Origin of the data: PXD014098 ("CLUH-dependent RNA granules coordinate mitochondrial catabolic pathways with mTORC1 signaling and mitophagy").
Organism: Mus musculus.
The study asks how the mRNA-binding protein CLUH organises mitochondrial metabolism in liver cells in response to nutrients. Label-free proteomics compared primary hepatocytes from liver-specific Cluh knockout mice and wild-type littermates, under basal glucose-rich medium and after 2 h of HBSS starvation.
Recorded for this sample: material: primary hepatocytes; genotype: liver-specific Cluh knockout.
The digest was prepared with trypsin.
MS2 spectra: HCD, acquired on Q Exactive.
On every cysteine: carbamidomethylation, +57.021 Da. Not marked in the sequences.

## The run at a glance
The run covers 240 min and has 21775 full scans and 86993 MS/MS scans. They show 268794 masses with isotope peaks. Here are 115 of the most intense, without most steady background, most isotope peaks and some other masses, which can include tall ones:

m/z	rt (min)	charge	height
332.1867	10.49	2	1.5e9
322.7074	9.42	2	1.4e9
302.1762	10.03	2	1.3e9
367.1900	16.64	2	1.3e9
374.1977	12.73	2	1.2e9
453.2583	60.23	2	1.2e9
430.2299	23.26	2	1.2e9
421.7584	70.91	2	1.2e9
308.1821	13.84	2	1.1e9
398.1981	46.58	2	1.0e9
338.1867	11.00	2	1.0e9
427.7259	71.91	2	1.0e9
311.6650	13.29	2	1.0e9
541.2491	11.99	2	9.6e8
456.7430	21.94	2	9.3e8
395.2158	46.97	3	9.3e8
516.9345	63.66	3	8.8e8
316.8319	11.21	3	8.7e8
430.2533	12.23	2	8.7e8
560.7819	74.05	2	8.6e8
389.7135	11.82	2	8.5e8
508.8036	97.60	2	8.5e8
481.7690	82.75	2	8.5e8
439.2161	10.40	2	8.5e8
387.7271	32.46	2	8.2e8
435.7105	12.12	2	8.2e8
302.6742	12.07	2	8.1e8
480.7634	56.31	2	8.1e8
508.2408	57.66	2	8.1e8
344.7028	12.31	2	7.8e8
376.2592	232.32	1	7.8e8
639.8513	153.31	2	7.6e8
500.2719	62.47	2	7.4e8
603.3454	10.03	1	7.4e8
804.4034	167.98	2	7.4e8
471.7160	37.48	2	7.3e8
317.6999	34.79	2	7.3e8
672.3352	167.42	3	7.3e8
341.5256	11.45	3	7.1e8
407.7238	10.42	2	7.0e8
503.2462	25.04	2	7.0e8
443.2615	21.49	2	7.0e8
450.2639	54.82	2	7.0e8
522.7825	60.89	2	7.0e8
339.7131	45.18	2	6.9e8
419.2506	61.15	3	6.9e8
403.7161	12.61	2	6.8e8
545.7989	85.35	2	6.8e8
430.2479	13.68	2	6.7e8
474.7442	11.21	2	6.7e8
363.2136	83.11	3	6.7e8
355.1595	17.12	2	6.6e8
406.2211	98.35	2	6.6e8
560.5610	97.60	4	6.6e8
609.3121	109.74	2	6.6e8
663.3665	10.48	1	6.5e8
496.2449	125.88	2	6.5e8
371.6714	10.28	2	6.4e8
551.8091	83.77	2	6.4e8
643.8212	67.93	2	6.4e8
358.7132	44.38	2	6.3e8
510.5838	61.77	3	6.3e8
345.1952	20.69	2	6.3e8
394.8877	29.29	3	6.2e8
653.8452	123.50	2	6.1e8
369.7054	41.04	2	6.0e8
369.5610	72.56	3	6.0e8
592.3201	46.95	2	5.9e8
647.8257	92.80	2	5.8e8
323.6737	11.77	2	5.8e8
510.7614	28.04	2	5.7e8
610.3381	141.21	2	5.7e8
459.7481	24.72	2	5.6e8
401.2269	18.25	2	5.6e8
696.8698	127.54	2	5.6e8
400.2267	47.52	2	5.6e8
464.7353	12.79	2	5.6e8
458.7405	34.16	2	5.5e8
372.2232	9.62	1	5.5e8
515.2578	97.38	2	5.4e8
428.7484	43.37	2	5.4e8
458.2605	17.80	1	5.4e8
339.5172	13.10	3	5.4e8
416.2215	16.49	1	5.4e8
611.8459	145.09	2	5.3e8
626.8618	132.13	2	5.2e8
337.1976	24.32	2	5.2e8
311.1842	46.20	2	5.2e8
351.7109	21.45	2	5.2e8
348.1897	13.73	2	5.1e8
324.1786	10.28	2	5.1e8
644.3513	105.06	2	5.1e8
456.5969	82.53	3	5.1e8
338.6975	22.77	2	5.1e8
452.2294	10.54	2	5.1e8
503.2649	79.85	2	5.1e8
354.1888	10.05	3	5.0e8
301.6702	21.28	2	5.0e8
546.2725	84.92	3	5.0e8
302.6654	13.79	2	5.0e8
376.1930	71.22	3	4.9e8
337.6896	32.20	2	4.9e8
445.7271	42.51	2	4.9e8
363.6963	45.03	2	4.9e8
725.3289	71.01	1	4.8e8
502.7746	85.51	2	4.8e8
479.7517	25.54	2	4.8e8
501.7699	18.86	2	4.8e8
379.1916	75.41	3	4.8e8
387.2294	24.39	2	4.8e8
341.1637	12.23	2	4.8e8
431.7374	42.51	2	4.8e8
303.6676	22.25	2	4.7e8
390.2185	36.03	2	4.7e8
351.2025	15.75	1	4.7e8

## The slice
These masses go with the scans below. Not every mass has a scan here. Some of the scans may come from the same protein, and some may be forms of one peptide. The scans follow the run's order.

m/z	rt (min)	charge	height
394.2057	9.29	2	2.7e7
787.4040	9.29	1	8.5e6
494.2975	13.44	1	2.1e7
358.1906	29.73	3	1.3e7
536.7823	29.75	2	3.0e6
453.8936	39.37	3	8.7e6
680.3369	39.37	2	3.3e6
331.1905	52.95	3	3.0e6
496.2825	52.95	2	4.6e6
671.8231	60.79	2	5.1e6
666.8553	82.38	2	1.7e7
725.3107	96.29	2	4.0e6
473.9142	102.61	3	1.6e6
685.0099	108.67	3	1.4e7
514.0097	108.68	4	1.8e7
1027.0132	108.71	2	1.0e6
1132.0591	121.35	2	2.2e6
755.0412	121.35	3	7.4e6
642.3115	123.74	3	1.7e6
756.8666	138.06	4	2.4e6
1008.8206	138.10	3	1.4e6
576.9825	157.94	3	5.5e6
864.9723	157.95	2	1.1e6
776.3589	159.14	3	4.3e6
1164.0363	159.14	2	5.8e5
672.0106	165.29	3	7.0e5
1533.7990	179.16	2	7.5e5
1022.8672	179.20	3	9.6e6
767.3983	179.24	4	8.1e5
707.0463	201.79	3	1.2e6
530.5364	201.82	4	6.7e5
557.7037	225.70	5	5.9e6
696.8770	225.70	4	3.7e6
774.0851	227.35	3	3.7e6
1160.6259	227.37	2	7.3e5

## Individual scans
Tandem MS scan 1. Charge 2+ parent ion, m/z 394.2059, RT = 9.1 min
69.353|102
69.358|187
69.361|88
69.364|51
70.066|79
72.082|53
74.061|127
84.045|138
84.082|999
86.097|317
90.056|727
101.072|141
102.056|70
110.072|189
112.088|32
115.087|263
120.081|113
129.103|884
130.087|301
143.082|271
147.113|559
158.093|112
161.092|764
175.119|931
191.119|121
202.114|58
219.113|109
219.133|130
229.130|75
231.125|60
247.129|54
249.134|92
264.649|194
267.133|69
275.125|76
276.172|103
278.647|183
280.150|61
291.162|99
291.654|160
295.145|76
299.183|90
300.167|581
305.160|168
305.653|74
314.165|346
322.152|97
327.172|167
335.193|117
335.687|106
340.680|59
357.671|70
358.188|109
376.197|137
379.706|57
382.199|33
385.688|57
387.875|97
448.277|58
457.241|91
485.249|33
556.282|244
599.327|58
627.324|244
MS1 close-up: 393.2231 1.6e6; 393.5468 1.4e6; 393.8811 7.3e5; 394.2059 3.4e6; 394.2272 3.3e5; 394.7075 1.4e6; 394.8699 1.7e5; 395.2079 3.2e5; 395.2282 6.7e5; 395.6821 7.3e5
Peak labels: y1 at 90.06 | y2 at 161.09 | b2 at 143.08 | b3 at 299.18 | b5 at 556.28 | b5++ at 278.65 | b6 at 627.32 | b6++ at 314.17 | b6-H2O++ at 305.16 | b6-NH3++ at 305.65 | b7-H2O++ at 340.68 | a2 at 115.09 | a6 at 599.33 | internal ARQE at 485.25 | imm(E-H2O) at 84.05 | imm(Q) at 101.07 | imm(E) at 102.06 | imm(R-NH3) at 112.09
Interpretation: AARQEAAA
How sure: 0.95
Competing matches: -
Protein: NADH dehydrogenase [ubiquinone] 1 beta subcomplex subunit 10 (Ndufb10, Q9DCS9)

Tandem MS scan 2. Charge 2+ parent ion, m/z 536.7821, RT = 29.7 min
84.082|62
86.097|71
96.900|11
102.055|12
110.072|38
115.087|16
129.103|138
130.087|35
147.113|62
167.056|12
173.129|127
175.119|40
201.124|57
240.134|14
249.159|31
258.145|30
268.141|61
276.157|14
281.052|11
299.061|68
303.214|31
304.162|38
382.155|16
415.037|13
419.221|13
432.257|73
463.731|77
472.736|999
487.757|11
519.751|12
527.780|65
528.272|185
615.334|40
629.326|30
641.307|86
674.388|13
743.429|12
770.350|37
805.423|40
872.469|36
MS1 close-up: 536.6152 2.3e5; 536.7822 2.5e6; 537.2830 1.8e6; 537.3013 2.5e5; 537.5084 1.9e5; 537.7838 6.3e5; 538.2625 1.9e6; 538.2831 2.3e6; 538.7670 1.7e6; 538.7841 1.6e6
Peak labels: y1 at 147.11 | y2 at 303.21 | y3 at 432.26 | y5 at 674.39 | y6 at 805.42 | b2 at 268.14 | b5 at 641.31 | b6 at 770.35 | b7++ at 463.73 | y1-H2O at 129.10 | y1-NH3 at 130.09 | b3-NH3 at 382.16 | precursor-H2O++ at 527.78 | precursor-NH3++ at 528.27 | imm(K-NH3) at 84.08 | imm(L/I) at 86.10 | imm(E) at 102.06
Interpretation: [-17.0265]-QRMLEERK
How sure: 0.99
Competing matches: -
Protein: NADH dehydrogenase [ubiquinone] 1 beta subcomplex subunit 10 (Ndufb10, Q9DCS9)

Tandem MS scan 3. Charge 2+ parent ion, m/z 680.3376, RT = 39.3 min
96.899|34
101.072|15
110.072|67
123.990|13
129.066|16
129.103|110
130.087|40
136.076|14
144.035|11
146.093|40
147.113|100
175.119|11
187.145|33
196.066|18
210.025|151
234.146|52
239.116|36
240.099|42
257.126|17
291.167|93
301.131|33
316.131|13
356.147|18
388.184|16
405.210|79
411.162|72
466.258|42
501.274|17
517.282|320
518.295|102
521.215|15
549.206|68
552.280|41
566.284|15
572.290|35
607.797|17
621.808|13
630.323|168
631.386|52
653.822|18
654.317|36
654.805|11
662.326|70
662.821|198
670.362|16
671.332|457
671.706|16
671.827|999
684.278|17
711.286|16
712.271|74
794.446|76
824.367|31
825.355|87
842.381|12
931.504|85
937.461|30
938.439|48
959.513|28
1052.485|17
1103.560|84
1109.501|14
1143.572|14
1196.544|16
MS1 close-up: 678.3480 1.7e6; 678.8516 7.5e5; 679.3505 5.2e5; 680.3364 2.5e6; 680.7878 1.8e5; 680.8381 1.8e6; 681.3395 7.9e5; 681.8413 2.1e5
Peak labels: y1 at 147.11 | y2 at 234.15 | y3 at 291.17 | y4 at 405.21 | y5 at 518.30 | y6 at 631.39 | y7 at 794.45 | y8 at 931.50 | y8++ at 466.26 | y10 at 1103.56 | y10++ at 552.28 | b2 at 257.13 | b7 at 842.38 | y1-H2O at 129.10 | y1-NH3 at 130.09 | y4-NH3 at 388.18 | y5-NH3 at 501.27 | y11-NH3++ at 607.80 | b2-H2O at 239.12 | b2-NH3 at 240.10 | b4-H2O at 411.16 | b5-NH3 at 549.21 | b6-H2O at 711.29 | b6-NH3 at 712.27 | b6-H2O++ at 356.15 | b7-H2O at 824.37 | b7-NH3 at 825.36 | b8-H2O at 937.46 | b8-NH3 at 938.44 | b9-NH3 at 1052.49 | b10-NH3 at 1109.50 | b11-NH3 at 1196.54 | a1 at 101.07 | precursor-H2O++ at 671.33 | precursor-NH3++ at 671.83 | internal HY at 301.13 | imm(H) at 110.07 | imm(Y) at 136.08
Interpretation: QQGDHYILNGSK
How sure: 0.99
Competing matches: -
Protein: Isobutyryl-CoA dehydrogenase, mitochondrial (Acad8, Q9D7B6)

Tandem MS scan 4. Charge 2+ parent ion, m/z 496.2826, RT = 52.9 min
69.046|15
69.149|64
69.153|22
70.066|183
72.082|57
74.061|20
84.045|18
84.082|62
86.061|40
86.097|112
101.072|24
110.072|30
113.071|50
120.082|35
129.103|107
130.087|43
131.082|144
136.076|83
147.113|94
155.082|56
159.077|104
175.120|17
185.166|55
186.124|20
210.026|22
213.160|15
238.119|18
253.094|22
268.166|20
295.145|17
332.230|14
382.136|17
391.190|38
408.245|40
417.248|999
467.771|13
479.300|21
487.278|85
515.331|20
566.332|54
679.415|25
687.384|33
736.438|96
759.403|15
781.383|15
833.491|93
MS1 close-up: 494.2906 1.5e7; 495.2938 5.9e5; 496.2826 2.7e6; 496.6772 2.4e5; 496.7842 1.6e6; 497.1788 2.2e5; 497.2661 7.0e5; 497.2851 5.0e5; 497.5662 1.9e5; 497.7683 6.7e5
Peak labels: y1 at 147.11 | y3 at 332.23 | y4 at 479.30 | y5 at 566.33 | y6 at 679.42 | y7 at 736.44 | y8 at 833.49 | y8++ at 417.25 | y9++ at 467.77 | b2 at 159.08 | y1-H2O at 129.10 | y1-NH3 at 130.09 | y8-H2O++ at 408.25 | b3-H2O at 238.12 | a2 at 131.08 | precursor-H2O++ at 487.28 | internal PG at 155.08 | internal GK at 186.12 | internal PGL at 268.17 | imm(P) at 70.07 | imm(T) at 74.06 | imm(K-NH3) at 84.08 | imm(L/I) at 86.10 | imm(F) at 120.08
Interpretation: GTPGLSFGKK
How sure: 0.99
Competing matches: -
Protein: Isobutyryl-CoA dehydrogenase, mitochondrial (Acad8, Q9D7B6)

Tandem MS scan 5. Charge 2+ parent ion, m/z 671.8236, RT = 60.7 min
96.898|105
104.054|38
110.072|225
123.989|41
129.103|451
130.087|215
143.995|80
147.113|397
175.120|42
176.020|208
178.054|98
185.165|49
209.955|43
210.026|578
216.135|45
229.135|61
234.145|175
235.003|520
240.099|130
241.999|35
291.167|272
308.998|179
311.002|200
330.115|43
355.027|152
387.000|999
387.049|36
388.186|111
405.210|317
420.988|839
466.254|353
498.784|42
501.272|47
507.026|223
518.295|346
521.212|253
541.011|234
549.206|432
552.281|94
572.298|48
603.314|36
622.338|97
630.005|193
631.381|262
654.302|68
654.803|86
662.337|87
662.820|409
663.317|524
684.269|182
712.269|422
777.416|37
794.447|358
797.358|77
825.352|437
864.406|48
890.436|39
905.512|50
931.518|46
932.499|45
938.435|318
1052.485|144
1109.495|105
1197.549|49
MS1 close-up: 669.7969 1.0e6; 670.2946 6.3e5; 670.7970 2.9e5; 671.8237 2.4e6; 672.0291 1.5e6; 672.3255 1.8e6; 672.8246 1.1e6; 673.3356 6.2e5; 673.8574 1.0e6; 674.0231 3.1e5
Compared with scan 3, this peptide measures about 17.03 Da lighter. Shared peaks include scan 3's y2, y3, y4, y5, y6, y7, y8++ and y10++. Shifted by that mass: that scan's b2 to 240.10, b7 to 825.35.
Peak labels: y1 at 147.11 | y2 at 234.15 | y3 at 291.17 | y4 at 405.21 | y5 at 518.30 | y6 at 631.38 | y7 at 794.45 | y8++ at 466.25 | y10++ at 552.28 | b2 at 240.10 | b5 at 549.21 | b6 at 712.27 | b7 at 825.35 | b8 at 938.44 | b9 at 1052.49 | b10 at 1109.50 | y1-H2O at 129.10 | y1-NH3 at 130.09 | y2-H2O at 216.14 | y4-NH3 at 388.19 | y5-NH3 at 501.27 | y7-NH3 at 777.42 | a5 at 521.21 | a7 at 797.36 | precursor-H2O++ at 662.82 | precursor-NH3++ at 663.32 | imm(H) at 110.07
Interpretation: [-17.0265]-QQGDHYILNGSK
How sure: 0.99
Competing matches: -
Protein: Isobutyryl-CoA dehydrogenase, mitochondrial (Acad8, Q9D7B6)

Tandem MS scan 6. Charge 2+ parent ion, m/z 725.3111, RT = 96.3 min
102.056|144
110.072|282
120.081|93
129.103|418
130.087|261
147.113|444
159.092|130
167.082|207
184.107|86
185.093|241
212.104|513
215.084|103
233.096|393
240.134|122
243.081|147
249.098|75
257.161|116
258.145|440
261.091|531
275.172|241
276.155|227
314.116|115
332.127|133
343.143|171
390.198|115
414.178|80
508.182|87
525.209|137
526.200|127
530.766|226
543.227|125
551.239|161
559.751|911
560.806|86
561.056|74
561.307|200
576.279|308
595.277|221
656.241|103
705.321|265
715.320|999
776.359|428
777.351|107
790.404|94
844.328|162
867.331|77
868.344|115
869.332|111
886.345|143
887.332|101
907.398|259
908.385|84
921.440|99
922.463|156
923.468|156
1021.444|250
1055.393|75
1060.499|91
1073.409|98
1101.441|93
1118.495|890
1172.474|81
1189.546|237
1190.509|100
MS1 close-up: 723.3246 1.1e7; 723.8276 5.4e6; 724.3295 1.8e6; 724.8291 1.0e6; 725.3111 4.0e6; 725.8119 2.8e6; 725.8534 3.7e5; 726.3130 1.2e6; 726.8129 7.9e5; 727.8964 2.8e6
Peak labels: y1 at 147.11 | y2 at 275.17 | y3 at 390.20 | y4 at 576.28 | y5 at 705.32 | y6 at 776.36 | y7 at 907.40 | y8 at 1021.44 | y9 at 1118.50 | y9++ at 559.75 | b2 at 261.09 | b3 at 332.13 | b5 at 543.23 | y1-H2O at 129.10 | y1-NH3 at 130.09 | y2-H2O at 257.16 | y2-NH3 at 258.15 | y9-NH3++ at 551.24 | b2-H2O at 243.08 | b3-H2O at 314.12 | b5-H2O at 525.21 | b5-NH3 at 526.20 | a1 at 102.06 | a2 at 233.10 | internal PN-CO at 184.11 | internal PN at 212.10 | internal PNM at 343.14 | internal MAPN at 414.18 | imm(W) at 159.09
Interpretation: EMAPNMAEWDQK
How sure: 0.99
Competing matches: -
Protein: Isobutyryl-CoA dehydrogenase, mitochondrial (Acad8, Q9D7B6)

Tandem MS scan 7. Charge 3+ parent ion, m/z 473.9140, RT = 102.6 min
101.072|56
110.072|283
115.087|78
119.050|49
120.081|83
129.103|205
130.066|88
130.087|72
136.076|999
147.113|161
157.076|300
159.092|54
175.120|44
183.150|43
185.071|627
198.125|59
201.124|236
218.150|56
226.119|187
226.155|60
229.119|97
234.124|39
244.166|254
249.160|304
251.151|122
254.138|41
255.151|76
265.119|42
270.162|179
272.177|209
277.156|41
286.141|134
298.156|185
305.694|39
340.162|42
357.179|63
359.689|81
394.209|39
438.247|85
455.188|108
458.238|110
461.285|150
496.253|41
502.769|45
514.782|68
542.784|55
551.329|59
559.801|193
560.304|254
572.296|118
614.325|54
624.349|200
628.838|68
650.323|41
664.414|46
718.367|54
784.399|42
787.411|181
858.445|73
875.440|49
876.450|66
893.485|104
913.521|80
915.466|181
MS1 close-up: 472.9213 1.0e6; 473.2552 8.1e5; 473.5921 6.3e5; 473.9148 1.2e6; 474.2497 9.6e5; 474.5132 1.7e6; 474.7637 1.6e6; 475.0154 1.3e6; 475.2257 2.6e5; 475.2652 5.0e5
Peak labels: y1 at 147.11 | y4 at 461.29 | y5 at 624.35 | y6 at 787.41 | y6++ at 394.21 | y7 at 858.45 | y8 at 915.47 | y8++ at 458.24 | y9++ at 514.78 | y10++ at 572.30 | y11++ at 628.84 | b2 at 277.16 | y1-H2O at 129.10 | y1-NH3 at 130.09 | a2 at 249.16 | internal DLG at 286.14 | internal DLGA at 357.18 | imm(Y) at 136.08
Interpretation: YLDLGAYYSARK
How sure: 0.99
Competing matches: -
Protein: NADH dehydrogenase [ubiquinone] 1 beta subcomplex subunit 10 (Ndufb10, Q9DCS9)
Probably mixed in: WLPQNDLLGHPK, 3+, precursor 473.26. Ions: y2 at 244.17 | y4 at 438.25 | y5 at 551.33 | y6 at 664.41 | y8 at 893.49

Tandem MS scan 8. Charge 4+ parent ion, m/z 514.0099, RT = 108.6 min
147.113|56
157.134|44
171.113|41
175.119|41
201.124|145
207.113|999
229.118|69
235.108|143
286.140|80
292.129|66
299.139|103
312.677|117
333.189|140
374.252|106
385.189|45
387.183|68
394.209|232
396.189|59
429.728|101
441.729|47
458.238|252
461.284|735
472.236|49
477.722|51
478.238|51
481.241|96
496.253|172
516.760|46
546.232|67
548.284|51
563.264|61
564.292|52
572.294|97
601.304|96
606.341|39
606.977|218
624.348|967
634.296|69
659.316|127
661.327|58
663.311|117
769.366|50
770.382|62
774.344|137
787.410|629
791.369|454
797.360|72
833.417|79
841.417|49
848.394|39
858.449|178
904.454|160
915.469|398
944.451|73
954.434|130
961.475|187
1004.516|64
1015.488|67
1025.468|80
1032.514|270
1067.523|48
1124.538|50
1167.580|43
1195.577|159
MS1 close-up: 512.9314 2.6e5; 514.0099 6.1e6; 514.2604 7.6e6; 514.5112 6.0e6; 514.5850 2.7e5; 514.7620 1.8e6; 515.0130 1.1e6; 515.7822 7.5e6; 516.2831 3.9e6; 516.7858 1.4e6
Compared with scan 7, this peptide measures about 633.29 Da heavier. Recurring here: scan 7's y4, y5, y6, y6++, y7, y8, y8++ and y10++.
Peak labels: y1 at 147.11 | y3 at 374.25 | y4 at 461.28 | y5 at 624.35 | y5++ at 312.68 | y6 at 787.41 | y6++ at 394.21 | y7 at 858.45 | y7++ at 429.73 | y8 at 915.47 | y8++ at 458.24 | y10++ at 572.29 | y14+++ at 564.29 | y15+++ at 606.98 | y16+++ at 661.33 | y16++++ at 496.25 | b2 at 235.11 | b5 at 634.30 | b6 at 797.36 | b8 at 1025.47 | b10 at 1195.58 | y5-H2O at 606.34 | y6-NH3 at 770.38 | y7-NH3 at 841.42 | a2 at 207.11 | a6 at 769.37 | a10 at 1167.58 | internal LG at 171.11 | internal LD-CO at 201.12 | internal LD at 229.12 | internal DLG at 286.14 | internal YQ at 292.13 | internal DRYL at 548.28
Interpretation: AYQDRYLDLGAYYSARK
How sure: 0.99
Competing matches: -
Protein: NADH dehydrogenase [ubiquinone] 1 beta subcomplex subunit 10 (Ndufb10, Q9DCS9)

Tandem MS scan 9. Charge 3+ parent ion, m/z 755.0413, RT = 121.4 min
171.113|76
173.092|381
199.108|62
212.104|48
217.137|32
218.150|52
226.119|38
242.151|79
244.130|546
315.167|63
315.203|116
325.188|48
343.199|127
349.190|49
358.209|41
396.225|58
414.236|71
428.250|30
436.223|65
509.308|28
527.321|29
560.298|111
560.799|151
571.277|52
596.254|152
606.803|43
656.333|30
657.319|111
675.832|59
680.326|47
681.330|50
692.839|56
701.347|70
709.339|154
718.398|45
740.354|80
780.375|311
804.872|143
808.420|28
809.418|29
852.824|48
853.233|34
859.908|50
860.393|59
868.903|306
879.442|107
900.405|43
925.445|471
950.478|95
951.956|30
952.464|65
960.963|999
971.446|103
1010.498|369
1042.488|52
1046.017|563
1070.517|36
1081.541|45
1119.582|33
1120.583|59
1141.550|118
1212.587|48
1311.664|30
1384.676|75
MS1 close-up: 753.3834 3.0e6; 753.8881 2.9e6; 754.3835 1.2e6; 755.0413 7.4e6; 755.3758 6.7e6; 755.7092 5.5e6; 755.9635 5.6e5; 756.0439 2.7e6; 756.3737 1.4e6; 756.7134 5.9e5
Peak labels: y2 at 218.15 | y3 at 349.19 | y4 at 436.22 | y5 at 596.25 | y6 at 709.34 | y7 at 780.38 | y8 at 879.44 | y9 at 950.48 | y12++ at 675.83 | y13++ at 740.35 | y14++ at 804.87 | y15++ at 868.90 | y16++ at 925.45 | y17++ at 960.96 | y18++ at 1010.50 | y19++ at 1046.02 | y20++ at 1081.54 | b2 at 173.09 | b3 at 244.13 | b4 at 343.20 | b5 at 414.24 | b6 at 527.32 | b12++ at 657.32 | b13 at 1384.68 | b13++ at 692.84 | y15-NH3++ at 860.39 | y17-H2O++ at 951.96 | b3-H2O at 226.12 | b4-H2O at 325.19 | b5-H2O at 396.23 | b6-H2O at 509.31 | a4 at 315.20 | internal AV at 171.11 | internal LQ at 242.15 | y17-H2O++ isotope at 952.46
Interpretation: TAAVALQEEREDAVALCSMAK
How sure: 0.99
Competing matches: -
Protein: Isobutyryl-CoA dehydrogenase, mitochondrial (Acad8, Q9D7B6)

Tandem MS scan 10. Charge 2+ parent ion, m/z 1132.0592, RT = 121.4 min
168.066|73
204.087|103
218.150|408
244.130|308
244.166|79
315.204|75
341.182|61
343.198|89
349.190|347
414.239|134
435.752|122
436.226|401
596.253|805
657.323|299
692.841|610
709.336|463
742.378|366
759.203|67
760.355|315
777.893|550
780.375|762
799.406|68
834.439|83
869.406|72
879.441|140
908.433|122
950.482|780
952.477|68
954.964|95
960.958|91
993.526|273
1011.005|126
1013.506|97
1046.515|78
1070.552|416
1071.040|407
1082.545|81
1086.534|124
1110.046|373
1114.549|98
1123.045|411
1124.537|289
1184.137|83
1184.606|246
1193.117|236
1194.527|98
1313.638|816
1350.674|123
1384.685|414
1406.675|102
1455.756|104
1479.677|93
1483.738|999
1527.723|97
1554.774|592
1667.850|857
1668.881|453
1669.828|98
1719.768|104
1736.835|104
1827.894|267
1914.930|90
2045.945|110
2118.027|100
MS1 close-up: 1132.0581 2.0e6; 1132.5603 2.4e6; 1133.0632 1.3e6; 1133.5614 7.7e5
The same neutral mass as scan 9, at another charge and at about the same time. Shared peaks include scan 9's y3, y4, y5, y6, y7, y8, y9 and y17++.
Peak labels: y2 at 218.15 | y3 at 349.19 | y4 at 436.23 | y5 at 596.25 | y6 at 709.34 | y7 at 780.38 | y8 at 879.44 | y9 at 950.48 | y12 at 1350.67 | y13 at 1479.68 | y17++ at 960.96 | b3 at 244.13 | b4 at 343.20 | b5 at 414.24 | b12 at 1313.64 | b12++ at 657.32 | b13 at 1384.69 | b13++ at 692.84 | b14 at 1483.74 | b14++ at 742.38 | b15 at 1554.77 | b15++ at 777.89 | b16 at 1667.85 | b16++ at 834.44 | b17 at 1827.89 | b18 at 1914.93 | b19 at 2045.95 | y15-NH3 at 1719.77 | a4 at 315.20 | precursor-H2O++ at 1123.05
Interpretation: TAAVALQEEREDAVALCSMAK
How sure: 0.99
Competing matches: -
Protein: Isobutyryl-CoA dehydrogenase, mitochondrial (Acad8, Q9D7B6)

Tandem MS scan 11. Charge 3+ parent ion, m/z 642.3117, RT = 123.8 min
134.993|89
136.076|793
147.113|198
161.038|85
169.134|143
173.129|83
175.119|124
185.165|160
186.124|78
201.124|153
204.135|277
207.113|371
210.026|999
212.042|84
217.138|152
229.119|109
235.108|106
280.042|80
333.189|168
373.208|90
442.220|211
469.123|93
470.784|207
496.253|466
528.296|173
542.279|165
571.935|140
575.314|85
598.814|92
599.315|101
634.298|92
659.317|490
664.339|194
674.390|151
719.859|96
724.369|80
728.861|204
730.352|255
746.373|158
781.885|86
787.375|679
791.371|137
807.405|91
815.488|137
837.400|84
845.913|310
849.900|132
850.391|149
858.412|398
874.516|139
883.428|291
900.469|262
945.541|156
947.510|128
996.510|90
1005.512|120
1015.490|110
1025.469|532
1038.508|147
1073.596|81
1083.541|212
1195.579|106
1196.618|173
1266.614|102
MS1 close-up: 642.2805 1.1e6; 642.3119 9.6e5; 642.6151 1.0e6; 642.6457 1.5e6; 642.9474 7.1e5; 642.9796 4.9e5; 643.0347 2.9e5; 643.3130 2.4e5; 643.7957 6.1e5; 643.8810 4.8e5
Compared with scan 8, this peptide measures about 128.10 Da lighter. Recurring here: scan 8's b2, b5, b8 and b10. Shifted by that mass: scan 8's y4 to 333.19 (y3 here), y5 to 496.25 (y4 here), y6 to 659.32 (y5 here), y7 to 730.35 (y6 here), y8 to 787.38 (y7 here).
Peak labels: y1 at 175.12 | y3 at 333.19 | y4 at 496.25 | y5 at 659.32 | y6 at 730.35 | y7 at 787.38 | y9 at 1015.49 | y12++ at 724.37 | y13++ at 781.89 | y14++ at 845.91 | b2 at 235.11 | b5 at 634.30 | b8 at 1025.47 | b10 at 1195.58 | b11 at 1266.61 | y8-NH3 at 883.43 | y8-NH3++ at 442.22 | y14-NH3++ at 837.40 | a2 at 207.11 | internal LD-CO at 201.12 | internal LD at 229.12 | imm(Y) at 136.08
Interpretation: AYQDRYLDLGAYYSAR
How sure: 0.99
Competing matches: -
Protein: NADH dehydrogenase [ubiquinone] 1 beta subcomplex subunit 10 (Ndufb10, Q9DCS9)

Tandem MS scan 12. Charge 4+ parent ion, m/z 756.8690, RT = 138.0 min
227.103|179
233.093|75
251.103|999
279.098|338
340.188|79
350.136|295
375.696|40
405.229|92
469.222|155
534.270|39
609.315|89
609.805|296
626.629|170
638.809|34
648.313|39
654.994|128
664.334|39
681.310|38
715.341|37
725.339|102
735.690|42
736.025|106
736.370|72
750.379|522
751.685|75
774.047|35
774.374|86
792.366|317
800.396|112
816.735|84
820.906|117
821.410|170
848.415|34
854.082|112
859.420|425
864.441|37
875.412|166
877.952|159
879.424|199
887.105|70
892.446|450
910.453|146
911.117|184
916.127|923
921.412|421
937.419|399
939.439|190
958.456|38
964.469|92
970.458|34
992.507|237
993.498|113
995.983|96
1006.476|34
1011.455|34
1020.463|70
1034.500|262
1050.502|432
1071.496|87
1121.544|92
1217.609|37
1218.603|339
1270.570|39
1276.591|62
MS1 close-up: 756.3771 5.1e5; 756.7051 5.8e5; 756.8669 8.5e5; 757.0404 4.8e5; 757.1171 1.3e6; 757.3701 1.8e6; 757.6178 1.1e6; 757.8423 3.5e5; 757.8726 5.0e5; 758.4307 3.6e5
Peak labels: y3 at 405.23 | y4 at 534.27 | y5 at 648.31 | y7 at 792.37 | y8 at 921.41 | y9 at 1034.50 | y15++ at 877.95 | y19+++ at 774.05 | y20+++ at 816.74 | y21+++ at 859.42 | y22+++ at 892.45 | y23+++ at 916.13 | b2 at 279.10 | b3 at 350.14 | b10 at 1270.57 | b14++ at 875.41 | b15++ at 939.44 | b15+++ at 626.63 | b16++ at 995.98 | b16+++ at 664.33 | a2 at 251.10
Interpretation: DYAVQQYMRDSRVHQILEGSNEVMR
How sure: 0.99
Competing matches: -
Protein: Isobutyryl-CoA dehydrogenase, mitochondrial (Acad8, Q9D7B6)

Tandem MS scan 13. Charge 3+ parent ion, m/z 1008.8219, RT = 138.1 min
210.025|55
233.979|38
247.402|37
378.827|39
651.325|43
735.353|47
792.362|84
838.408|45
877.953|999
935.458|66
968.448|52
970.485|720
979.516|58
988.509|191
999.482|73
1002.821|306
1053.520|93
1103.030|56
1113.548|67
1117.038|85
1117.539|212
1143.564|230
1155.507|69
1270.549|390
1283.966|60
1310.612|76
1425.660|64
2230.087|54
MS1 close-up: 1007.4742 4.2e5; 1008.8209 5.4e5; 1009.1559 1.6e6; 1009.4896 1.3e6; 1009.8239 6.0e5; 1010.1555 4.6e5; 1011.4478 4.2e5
The same neutral mass as scan 12, in a different charge state and at about the same time. Shared peaks include scan 12's b10, y7 and y15++.
Peak labels: y6 at 735.35 | y7 at 792.36 | y15++ at 877.95 | y16++ at 935.46 | b9 at 1155.51 | b10 at 1270.55 | b18++ at 1117.04 | b22++ at 1310.61 | b24++ at 1425.66 | precursor-H2O+++ at 1002.82 | b18++ isotope at 1117.54
Interpretation: DYAVQQYMRDSRVHQILEGSNEVMR
How sure: 0.90
Competing matches: -
Protein: Isobutyryl-CoA dehydrogenase, mitochondrial (Acad8, Q9D7B6)

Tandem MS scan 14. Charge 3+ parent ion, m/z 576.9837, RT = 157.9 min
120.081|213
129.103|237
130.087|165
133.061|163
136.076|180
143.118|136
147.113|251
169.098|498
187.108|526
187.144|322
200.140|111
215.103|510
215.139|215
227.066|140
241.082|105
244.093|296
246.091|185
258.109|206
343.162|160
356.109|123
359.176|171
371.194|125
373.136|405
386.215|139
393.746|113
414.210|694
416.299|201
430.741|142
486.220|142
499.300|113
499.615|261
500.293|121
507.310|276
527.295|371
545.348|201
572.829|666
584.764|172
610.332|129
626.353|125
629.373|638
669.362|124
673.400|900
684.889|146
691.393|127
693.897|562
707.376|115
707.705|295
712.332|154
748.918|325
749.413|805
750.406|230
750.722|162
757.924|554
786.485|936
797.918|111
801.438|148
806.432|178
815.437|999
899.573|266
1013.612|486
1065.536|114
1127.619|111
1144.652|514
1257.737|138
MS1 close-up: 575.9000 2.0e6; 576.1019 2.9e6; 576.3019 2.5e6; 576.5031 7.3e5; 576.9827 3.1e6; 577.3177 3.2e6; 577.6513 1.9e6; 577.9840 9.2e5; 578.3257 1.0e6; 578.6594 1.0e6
Peak labels: y1 at 147.11 | y3 at 416.30 | y4 at 545.35 | y5 at 673.40 | y6 at 786.49 | y6++ at 393.75 | y7 at 899.57 | y8 at 1013.61 | y8++ at 507.31 | y9 at 1144.65 | y9++ at 572.83 | y10 at 1257.74 | y10++ at 629.37 | y11++ at 693.90 | y12++ at 757.92 | y13++ at 815.44 | b2 at 215.10 | b3 at 343.16 | y1-H2O at 129.10 | y1-NH3 at 130.09 | y3-NH3++ at 200.14 | y9-NH3 at 1127.62 | y11-H2O++ at 684.89 | y12-H2O++ at 748.92 | y12-NH3++ at 749.41 | y13-H2O++ at 806.43 | a2 at 187.11 | internal DQ at 244.09 | internal MN at 246.09 | internal QE at 258.11 | internal IMN at 359.18 | internal QEI at 371.19 | internal DQE at 373.14 | internal QER at 414.21 | internal DQEI at 486.22 | internal IQER at 527.30
Interpretation: VDQEIMNIIQERLK
How sure: 0.99
Competing matches: -
Protein: NADH dehydrogenase [ubiquinone] 1 beta subcomplex subunit 10 (Ndufb10, Q9DCS9)

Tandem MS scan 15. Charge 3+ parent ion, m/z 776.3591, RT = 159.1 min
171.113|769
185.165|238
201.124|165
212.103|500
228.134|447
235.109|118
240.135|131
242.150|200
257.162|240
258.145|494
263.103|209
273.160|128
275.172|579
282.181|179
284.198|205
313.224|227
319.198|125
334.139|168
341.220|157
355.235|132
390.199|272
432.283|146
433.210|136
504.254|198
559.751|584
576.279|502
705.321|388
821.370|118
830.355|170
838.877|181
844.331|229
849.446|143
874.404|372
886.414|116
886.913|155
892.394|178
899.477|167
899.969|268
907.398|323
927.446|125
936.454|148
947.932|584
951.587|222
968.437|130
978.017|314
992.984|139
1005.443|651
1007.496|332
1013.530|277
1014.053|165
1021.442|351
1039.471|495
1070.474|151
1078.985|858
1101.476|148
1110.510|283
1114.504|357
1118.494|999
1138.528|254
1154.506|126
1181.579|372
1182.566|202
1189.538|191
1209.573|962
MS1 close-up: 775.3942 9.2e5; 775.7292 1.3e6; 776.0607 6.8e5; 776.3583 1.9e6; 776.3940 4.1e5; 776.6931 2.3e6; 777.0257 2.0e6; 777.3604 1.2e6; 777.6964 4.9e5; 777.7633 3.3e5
Relative to scan 6, the neutral mass is about 877.45 Da heavier. Recurring here: that scan's y2, y3, y4, y5, y7, y8, y9 and y9++. Moved by the same mass: scan 6's b2 to 1138.53 (b10 here), b3 to 1209.57 (b11 here).
Peak labels: y2 at 275.17 | y3 at 390.20 | y4 at 576.28 | y5 at 705.32 | y7 at 907.40 | y8 at 1021.44 | y9 at 1118.49 | y9++ at 559.75 | y10 at 1189.54 | y14++ at 838.88 | y15++ at 874.40 | y16++ at 947.93 | y17++ at 1005.44 | y18++ at 1078.99 | y19++ at 1114.50 | b2 at 171.11 | b4 at 433.21 | b9 at 1007.50 | b9++ at 504.25 | b10 at 1138.53 | b11 at 1209.57 | y2-H2O at 257.16 | y2-NH3 at 258.15 | y9-NH3 at 1101.48 | y18-NH3++ at 1070.47 | a11 at 1181.58 | internal PN at 212.10 | internal FD-CO at 235.11 | internal FD at 263.10 | internal AFD at 334.14
Interpretation: VAFDFAAREMAPNMAEWDQK
How sure: 0.99
Competing matches: -
Protein: Isobutyryl-CoA dehydrogenase, mitochondrial (Acad8, Q9D7B6)

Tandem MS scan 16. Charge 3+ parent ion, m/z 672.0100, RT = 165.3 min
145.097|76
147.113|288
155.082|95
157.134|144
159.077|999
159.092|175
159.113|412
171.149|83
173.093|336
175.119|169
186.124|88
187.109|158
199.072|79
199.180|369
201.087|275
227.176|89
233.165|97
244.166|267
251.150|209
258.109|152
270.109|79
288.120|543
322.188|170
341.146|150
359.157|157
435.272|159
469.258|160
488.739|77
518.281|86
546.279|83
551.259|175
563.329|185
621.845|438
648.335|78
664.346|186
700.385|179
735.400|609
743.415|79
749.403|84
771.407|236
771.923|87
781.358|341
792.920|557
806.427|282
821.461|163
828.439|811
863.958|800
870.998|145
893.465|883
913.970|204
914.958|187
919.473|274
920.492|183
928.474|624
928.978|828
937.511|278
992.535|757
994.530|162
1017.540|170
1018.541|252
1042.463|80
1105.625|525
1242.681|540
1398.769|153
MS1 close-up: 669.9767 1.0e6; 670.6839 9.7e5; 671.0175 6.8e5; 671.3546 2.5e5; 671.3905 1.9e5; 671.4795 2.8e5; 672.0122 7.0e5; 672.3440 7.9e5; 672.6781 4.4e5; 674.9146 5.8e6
Peak labels: y1 at 175.12 | y2 at 322.19 | y3 at 435.27 | y4 at 563.33 | y5 at 749.40 | y6 at 806.43 | y7 at 893.47 | y8 at 992.54 | y9 at 1105.63 | y10 at 1242.68 | y10++ at 621.85 | y12 at 1398.77 | y13++ at 735.40 | y14++ at 792.92 | y15++ at 828.44 | y16++ at 863.96 | y17++ at 928.47 | b2 at 159.08 | b3 at 288.12 | b4 at 359.16 | y17-H2O++ at 919.47 | b3-H2O at 270.11 | b4-H2O at 341.15 | internal VS-CO at 159.11 | internal AE-CO at 173.09 | internal VS at 187.11 | internal AE at 201.09 | internal HL at 251.15 | internal AAD at 258.11 | imm(W) at 159.09 | y17++ isotope at 928.98
Interpretation: SAEAADAGVHLVSGWQIFR
How sure: 0.99
Competing matches: -
Protein: D-aspartate oxidase (Ddo, Q922Z0)

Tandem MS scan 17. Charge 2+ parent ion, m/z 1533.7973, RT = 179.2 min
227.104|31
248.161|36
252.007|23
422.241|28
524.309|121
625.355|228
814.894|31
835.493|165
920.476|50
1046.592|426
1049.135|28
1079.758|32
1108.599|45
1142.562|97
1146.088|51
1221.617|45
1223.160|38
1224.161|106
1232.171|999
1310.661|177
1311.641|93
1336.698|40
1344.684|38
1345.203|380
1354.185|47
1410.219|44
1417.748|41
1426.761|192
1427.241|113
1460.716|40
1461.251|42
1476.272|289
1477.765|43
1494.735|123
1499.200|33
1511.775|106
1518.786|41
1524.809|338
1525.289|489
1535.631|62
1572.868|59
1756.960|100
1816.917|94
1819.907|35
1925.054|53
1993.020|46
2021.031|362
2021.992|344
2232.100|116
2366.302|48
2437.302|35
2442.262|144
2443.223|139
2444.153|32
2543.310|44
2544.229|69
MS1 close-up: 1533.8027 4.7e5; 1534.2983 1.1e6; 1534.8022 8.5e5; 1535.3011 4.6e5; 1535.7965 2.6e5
Peak labels: y2 at 248.16 | y4 at 524.31 | y5 at 625.36 | y7 at 835.49 | y9 at 1046.59 | y14 at 1572.87 | y16 at 1756.96 | y18 at 1925.05 | y22 at 2366.30 | y23++ at 1232.17 | y25++ at 1345.20 | y26++ at 1426.76 | y27++ at 1476.27 | b10 at 1142.56 | b12 at 1310.66 | b14 at 1494.74 | b19 at 2021.03 | b21 at 2232.10 | b23 at 2442.26 | b23++ at 1221.62 | b24 at 2543.31 | b26++ at 1410.22 | b27++ at 1460.72 | y23-H2O++ at 1223.16 | y25-NH3++ at 1336.70 | y26-H2O++ at 1417.75 | b25-H2O++ at 1344.68 | a19 at 1993.02 | precursor-H2O++ at 1524.81 | precursor-NH3++ at 1525.29 | internal PE at 227.10 | internal LPNP at 422.24
Interpretation: DVYPEPPSRTPAPSPQTSLPNPITYLTK
How sure: 0.99
Competing matches: -
Protein: NADH dehydrogenase [ubiquinone] 1 beta subcomplex subunit 10 (Ndufb10, Q9DCS9)

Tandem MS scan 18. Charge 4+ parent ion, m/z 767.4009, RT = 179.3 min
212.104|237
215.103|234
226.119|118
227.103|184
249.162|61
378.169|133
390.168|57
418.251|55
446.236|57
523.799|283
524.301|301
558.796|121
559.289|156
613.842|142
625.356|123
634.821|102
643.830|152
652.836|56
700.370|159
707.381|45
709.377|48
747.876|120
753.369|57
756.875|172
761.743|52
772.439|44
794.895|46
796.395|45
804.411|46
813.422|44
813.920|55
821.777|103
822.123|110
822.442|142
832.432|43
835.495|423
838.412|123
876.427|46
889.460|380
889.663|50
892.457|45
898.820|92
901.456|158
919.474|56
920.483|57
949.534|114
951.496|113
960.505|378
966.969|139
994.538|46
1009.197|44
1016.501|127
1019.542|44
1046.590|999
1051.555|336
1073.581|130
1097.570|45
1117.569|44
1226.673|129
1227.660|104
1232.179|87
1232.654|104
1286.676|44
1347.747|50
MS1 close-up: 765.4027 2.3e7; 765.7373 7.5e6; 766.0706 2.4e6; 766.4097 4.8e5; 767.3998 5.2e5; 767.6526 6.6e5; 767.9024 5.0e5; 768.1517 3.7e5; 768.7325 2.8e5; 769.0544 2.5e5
Same neutral mass as scan 17, in a different charge state and at about the same time. Shared peaks include that scan's y4, y5, y7, y9 and y23++.
Peak labels: y4 at 524.30 | y5 at 625.36 | y7 at 835.50 | y7++ at 418.25 | y8 at 949.53 | y9 at 1046.59 | y9++ at 523.80 | y12 at 1347.75 | y23++ at 1232.18 | y23+++ at 821.78 | y26+++ at 951.50 | b2 at 215.10 | b3 at 378.17 | b14++ at 747.88 | b15++ at 796.40 | internal YPE at 390.17
Interpretation: DVYPEPPSRTPAPSPQTSLPNPITYLTK
How sure: 0.90
Competing matches: -
Protein: NADH dehydrogenase [ubiquinone] 1 beta subcomplex subunit 10 (Ndufb10, Q9DCS9)

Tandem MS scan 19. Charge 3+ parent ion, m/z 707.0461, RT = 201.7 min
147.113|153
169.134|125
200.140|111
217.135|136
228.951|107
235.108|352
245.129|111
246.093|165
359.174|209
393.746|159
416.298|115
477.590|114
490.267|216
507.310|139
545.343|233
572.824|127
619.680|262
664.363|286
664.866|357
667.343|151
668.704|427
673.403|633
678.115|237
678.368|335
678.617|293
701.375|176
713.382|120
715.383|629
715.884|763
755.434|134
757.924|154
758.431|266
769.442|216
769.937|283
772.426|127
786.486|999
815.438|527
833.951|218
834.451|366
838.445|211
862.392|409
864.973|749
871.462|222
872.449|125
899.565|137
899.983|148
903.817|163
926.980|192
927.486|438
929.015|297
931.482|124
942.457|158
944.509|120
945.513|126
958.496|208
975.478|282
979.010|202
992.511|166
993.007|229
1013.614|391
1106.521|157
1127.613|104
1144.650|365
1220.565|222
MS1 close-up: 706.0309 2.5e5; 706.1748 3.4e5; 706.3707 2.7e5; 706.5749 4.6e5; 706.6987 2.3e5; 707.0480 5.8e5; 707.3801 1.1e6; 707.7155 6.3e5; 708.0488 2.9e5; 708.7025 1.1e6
Relative to scan 14, the neutral mass is about 390.19 Da heavier. Recurring here: scan 14's y6++, y7, y8, y8++, y9, y9++, y12++ and y13++.
Peak labels: y1 at 147.11 | y3 at 416.30 | y4 at 545.34 | y5 at 673.40 | y6 at 786.49 | y6++ at 393.75 | y7 at 899.57 | y8 at 1013.61 | y8++ at 507.31 | y9 at 1144.65 | y9++ at 572.82 | y12++ at 757.92 | y13++ at 815.44 | y14++ at 864.97 | y15++ at 929.02 | y15+++ at 619.68 | y16+++ at 668.70 | b4 at 490.27 | b7 at 862.39 | b8 at 975.48 | b9 at 1106.52 | b10 at 1220.57 | y3-NH3++ at 200.14 | a2 at 235.11 | precursor-NH3+++ at 701.38 | internal MN at 246.09 | internal IMN at 359.17 | y12++ isotope at 758.43
Interpretation: DFKVDQEIMNIIQERLK
How sure: 0.99
Competing matches: -
Protein: NADH dehydrogenase [ubiquinone] 1 beta subcomplex subunit 10 (Ndufb10, Q9DCS9)

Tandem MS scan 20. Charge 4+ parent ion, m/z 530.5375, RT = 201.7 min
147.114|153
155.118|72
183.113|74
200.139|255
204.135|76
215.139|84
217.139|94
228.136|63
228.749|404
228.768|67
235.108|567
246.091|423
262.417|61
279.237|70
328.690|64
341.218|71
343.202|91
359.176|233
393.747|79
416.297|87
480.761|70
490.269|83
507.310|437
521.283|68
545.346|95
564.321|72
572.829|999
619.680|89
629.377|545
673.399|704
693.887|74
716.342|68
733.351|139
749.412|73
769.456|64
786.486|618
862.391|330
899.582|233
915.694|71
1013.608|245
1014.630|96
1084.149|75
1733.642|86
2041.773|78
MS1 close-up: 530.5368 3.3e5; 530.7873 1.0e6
Same neutral mass as scan 19, in a different charge state and at about the same time. The peaks in common include scan 19's y5, y6, y6++, y7, y8, y8++, y9++ and y15+++.
Peak labels: y1 at 147.11 | y3 at 416.30 | y4 at 545.35 | y5 at 673.40 | y6 at 786.49 | y6++ at 393.75 | y7 at 899.58 | y8 at 1013.61 | y8++ at 507.31 | y9++ at 572.83 | y10++ at 629.38 | y11++ at 693.89 | y15+++ at 619.68 | b4 at 490.27 | b6 at 733.35 | b7 at 862.39 | y3-NH3++ at 200.14 | y5-NH3++ at 328.69 | y6-NH3 at 769.46 | y9-NH3++ at 564.32 | y12-NH3++ at 749.41 | a2 at 235.11 | internal NI at 228.14 | internal MN at 246.09 | internal NII at 341.22 | internal IMN at 359.18
Interpretation: DFKVDQEIMNIIQERLK
How sure: 0.99
Competing matches: -
Protein: NADH dehydrogenase [ubiquinone] 1 beta subcomplex subunit 10 (Ndufb10, Q9DCS9)

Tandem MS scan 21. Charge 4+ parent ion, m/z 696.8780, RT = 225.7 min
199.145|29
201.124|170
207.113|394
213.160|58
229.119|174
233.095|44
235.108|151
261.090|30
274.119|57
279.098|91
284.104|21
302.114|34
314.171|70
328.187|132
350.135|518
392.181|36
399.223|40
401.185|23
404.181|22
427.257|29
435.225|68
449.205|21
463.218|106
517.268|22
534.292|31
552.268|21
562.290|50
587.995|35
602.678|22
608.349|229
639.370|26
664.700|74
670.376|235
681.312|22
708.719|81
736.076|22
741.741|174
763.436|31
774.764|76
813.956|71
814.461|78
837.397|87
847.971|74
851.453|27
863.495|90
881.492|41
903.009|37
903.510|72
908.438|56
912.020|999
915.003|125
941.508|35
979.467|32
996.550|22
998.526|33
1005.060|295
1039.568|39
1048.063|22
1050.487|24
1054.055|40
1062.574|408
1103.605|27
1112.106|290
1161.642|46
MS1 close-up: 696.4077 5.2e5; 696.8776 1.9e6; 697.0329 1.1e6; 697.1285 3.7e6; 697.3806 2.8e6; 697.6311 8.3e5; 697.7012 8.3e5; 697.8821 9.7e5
Peak labels: y5 at 639.37 | y7 at 881.49 | y12++ at 763.44 | y13++ at 813.96 | y14++ at 863.50 | y15++ at 912.02 | y15+++ at 608.35 | y16++ at 1005.06 | y16+++ at 670.38 | y17++ at 1062.57 | y17+++ at 708.72 | y18++ at 1112.11 | y18+++ at 741.74 | y19++ at 1161.64 | y19+++ at 774.76 | b2 at 235.11 | b3 at 350.14 | b4 at 463.22 | b5 at 562.29 | y2-NH3 at 201.12 | y15-H2O++ at 903.01 | y15-NH3++ at 903.51 | y16-NH3++ at 996.55 | y17-NH3++ at 1054.06 | a2 at 207.11 | a4 at 435.23 | a5 at 534.29 | internal VV at 199.15 | internal LV at 213.16 | internal DL at 229.12 | internal DW-CO at 274.12 | internal YD at 279.10 | internal DW at 302.11 | internal VVD at 314.17 | internal DLV at 328.19 | internal YDL at 392.18 | internal VDW at 401.19 | internal DLVV at 427.26 | y13++ isotope at 814.46
Interpretation: AYDLVVDWPVTLVREFIERQHAK
How sure: 0.99
Competing matches: -
Protein: NADH dehydrogenase [ubiquinone] 1 beta subcomplex subunit 10 (Ndufb10, Q9DCS9)

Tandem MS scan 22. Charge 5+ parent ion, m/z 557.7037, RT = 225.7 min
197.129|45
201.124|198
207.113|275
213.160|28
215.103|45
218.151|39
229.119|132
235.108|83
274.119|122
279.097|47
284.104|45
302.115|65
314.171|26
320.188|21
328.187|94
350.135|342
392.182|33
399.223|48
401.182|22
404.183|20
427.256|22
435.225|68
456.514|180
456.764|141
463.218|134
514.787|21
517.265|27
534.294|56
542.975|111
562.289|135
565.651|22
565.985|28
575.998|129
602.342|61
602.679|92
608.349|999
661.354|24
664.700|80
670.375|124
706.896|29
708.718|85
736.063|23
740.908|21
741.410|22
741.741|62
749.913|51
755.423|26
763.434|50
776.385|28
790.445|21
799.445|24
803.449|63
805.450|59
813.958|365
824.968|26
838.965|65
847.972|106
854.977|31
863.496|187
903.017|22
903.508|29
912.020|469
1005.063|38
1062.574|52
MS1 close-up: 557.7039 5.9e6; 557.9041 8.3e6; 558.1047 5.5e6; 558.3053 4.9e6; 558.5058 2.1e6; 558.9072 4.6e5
Same neutral mass as scan 21, in a different charge state and at about the same time. Recurring here: scan 21's y14++, y15++, y15+++, y16++, y16+++, y17++, y17+++ and y18+++.
Peak labels: y2 at 218.15 | y5++ at 320.19 | y8++ at 514.79 | y11++ at 706.90 | y12++ at 763.43 | y13++ at 813.96 | y13+++ at 542.98 | y14++ at 863.50 | y14+++ at 576.00 | y15++ at 912.02 | y15+++ at 608.35 | y16++ at 1005.06 | y16+++ at 670.38 | y17++ at 1062.57 | y17+++ at 708.72 | y18+++ at 741.74 | b2 at 235.11 | b3 at 350.14 | b4 at 463.22 | b5 at 562.29 | b6 at 661.35 | b7 at 776.39 | y2-NH3 at 201.12 | y14-NH3++ at 854.98 | y15-H2O++ at 903.02 | y15-NH3++ at 903.51 | b14-H2O++ at 805.45 | a2 at 207.11 | a4 at 435.23 | a5 at 534.29 | internal PV at 197.13 | internal LV at 213.16 | internal VD at 215.10 | internal DL at 229.12 | internal DW-CO at 274.12 | internal YD at 279.10 | internal DW at 302.12 | internal VVD at 314.17 | internal DLV at 328.19 | internal YDL at 392.18 | internal VDW at 401.18 | internal DLVV at 427.26
Interpretation: AYDLVVDWPVTLVREFIERQHAK
How sure: 0.99
Competing matches: -
Protein: NADH dehydrogenase [ubiquinone] 1 beta subcomplex subunit 10 (Ndufb10, Q9DCS9)

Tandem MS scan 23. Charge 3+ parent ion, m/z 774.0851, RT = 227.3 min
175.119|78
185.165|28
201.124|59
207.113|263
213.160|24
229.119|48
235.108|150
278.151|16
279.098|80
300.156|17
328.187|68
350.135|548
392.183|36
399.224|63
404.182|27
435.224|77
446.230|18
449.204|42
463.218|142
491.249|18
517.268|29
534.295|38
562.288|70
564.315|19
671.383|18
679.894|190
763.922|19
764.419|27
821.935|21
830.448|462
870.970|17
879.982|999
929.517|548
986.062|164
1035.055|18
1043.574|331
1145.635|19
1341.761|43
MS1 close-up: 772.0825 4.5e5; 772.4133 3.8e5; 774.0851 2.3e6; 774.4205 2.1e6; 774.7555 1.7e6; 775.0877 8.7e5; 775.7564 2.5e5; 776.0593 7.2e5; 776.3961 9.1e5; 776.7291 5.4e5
Against scan 22, the neutral mass is about 464.25 Da lighter. Shared peaks include scan 22's b2, b3, b4 and b5. Moved by the same mass, divided by the ion's charge: that scan's y15++ to 679.89 (y11++ here), y17++ to 830.45 (y13++ here).
Peak labels: y1 at 175.12 | y4 at 564.32 | y11++ at 679.89 | y13++ at 830.45 | y14++ at 879.98 | y15++ at 929.52 | y16++ at 986.06 | y17++ at 1043.57 | b2 at 235.11 | b3 at 350.14 | b4 at 463.22 | b5 at 562.29 | y9-NH3 at 1145.64 | y11-NH3 at 1341.76 | y11-NH3++ at 671.38 | y12-H2O++ at 763.92 | y12-NH3++ at 764.42 | y13-NH3++ at 821.94 | y14-H2O++ at 870.97 | y17-NH3++ at 1035.06 | a2 at 207.11 | a4 at 435.22 | a5 at 534.30 | internal LV-CO at 185.17 | internal VT at 201.12 | internal LV at 213.16 | internal DL at 229.12 | internal YD at 279.10 | internal DLV at 328.19 | internal YDL at 392.18 | internal YDLV at 491.25
Interpretation: AYDLVVDWPVTLVREFIER
How sure: 0.90
Competing matches: -
Protein: NADH dehydrogenase [ubiquinone] 1 beta subcomplex subunit 10 (Ndufb10, Q9DCS9)

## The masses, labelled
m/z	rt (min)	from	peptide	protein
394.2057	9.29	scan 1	AARQEAAA	Ndufb10
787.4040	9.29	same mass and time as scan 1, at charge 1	AARQEAAA	Ndufb10
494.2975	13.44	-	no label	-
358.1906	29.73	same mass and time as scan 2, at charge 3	[-17.0265]-QRMLEERK	Ndufb10
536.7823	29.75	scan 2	[-17.0265]-QRMLEERK	Ndufb10
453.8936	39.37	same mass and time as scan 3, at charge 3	QQGDHYILNGSK	Acad8
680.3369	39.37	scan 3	QQGDHYILNGSK	Acad8
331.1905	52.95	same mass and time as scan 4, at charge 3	GTPGLSFGKK	Acad8
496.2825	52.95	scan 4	GTPGLSFGKK	Acad8
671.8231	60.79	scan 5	[-17.0265]-QQGDHYILNGSK	Acad8
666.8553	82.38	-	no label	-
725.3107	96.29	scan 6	EMAPNMAEWDQK	Acad8
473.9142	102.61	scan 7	YLDLGAYYSARK	Ndufb10
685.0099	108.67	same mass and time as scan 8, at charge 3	AYQDRYLDLGAYYSARK	Ndufb10
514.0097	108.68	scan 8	AYQDRYLDLGAYYSARK	Ndufb10
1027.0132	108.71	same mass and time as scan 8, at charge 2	AYQDRYLDLGAYYSARK	Ndufb10
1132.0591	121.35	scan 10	TAAVALQEEREDAVALCSMAK	Acad8
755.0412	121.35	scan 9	TAAVALQEEREDAVALCSMAK	Acad8
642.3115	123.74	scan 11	AYQDRYLDLGAYYSAR	Ndufb10
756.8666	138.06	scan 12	DYAVQQYMRDSRVHQILEGSNEVMR	Acad8
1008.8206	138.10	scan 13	DYAVQQYMRDSRVHQILEGSNEVMR	Acad8
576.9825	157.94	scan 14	VDQEIMNIIQERLK	Ndufb10
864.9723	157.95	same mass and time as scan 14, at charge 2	VDQEIMNIIQERLK	Ndufb10
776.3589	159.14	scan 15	VAFDFAAREMAPNMAEWDQK	Acad8
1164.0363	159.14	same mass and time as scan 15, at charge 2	VAFDFAAREMAPNMAEWDQK	Acad8
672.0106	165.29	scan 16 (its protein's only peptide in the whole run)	SAEAADAGVHLVSGWQIFR	Ddo (rests on one peptide)
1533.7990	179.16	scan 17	DVYPEPPSRTPAPSPQTSLPNPITYLTK	Ndufb10
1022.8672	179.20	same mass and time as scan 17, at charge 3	DVYPEPPSRTPAPSPQTSLPNPITYLTK	Ndufb10
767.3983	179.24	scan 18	DVYPEPPSRTPAPSPQTSLPNPITYLTK	Ndufb10
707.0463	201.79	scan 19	DFKVDQEIMNIIQERLK	Ndufb10
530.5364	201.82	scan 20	DFKVDQEIMNIIQERLK	Ndufb10
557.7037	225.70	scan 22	AYDLVVDWPVTLVREFIERQHAK	Ndufb10
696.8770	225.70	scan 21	AYDLVVDWPVTLVREFIERQHAK	Ndufb10
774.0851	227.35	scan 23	AYDLVVDWPVTLVREFIER	Ndufb10
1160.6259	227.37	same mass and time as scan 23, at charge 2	AYDLVVDWPVTLVREFIER	Ndufb10

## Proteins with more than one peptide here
- Scans 1, 2, 7, 8, 11, 14, 17, 18, 19, 20, 21, 22 and 23: 10 peptides of NADH dehydrogenase [ubiquinone] 1 beta subcomplex subunit 10 (Ndufb10, Q9DCS9). These scans cover residues 8-58, 95-111, 138-154 and 161-176 of its 176 residues.
- Scans 3, 4, 5, 6, 9, 10, 12, 13 and 15: 6 peptides of Isobutyryl-CoA dehydrogenase, mitochondrial (Acad8, Q9D7B6). These scans cover residues 49-68, 176-187, 221-230, 333-353 and 379-403 of its 413 residues.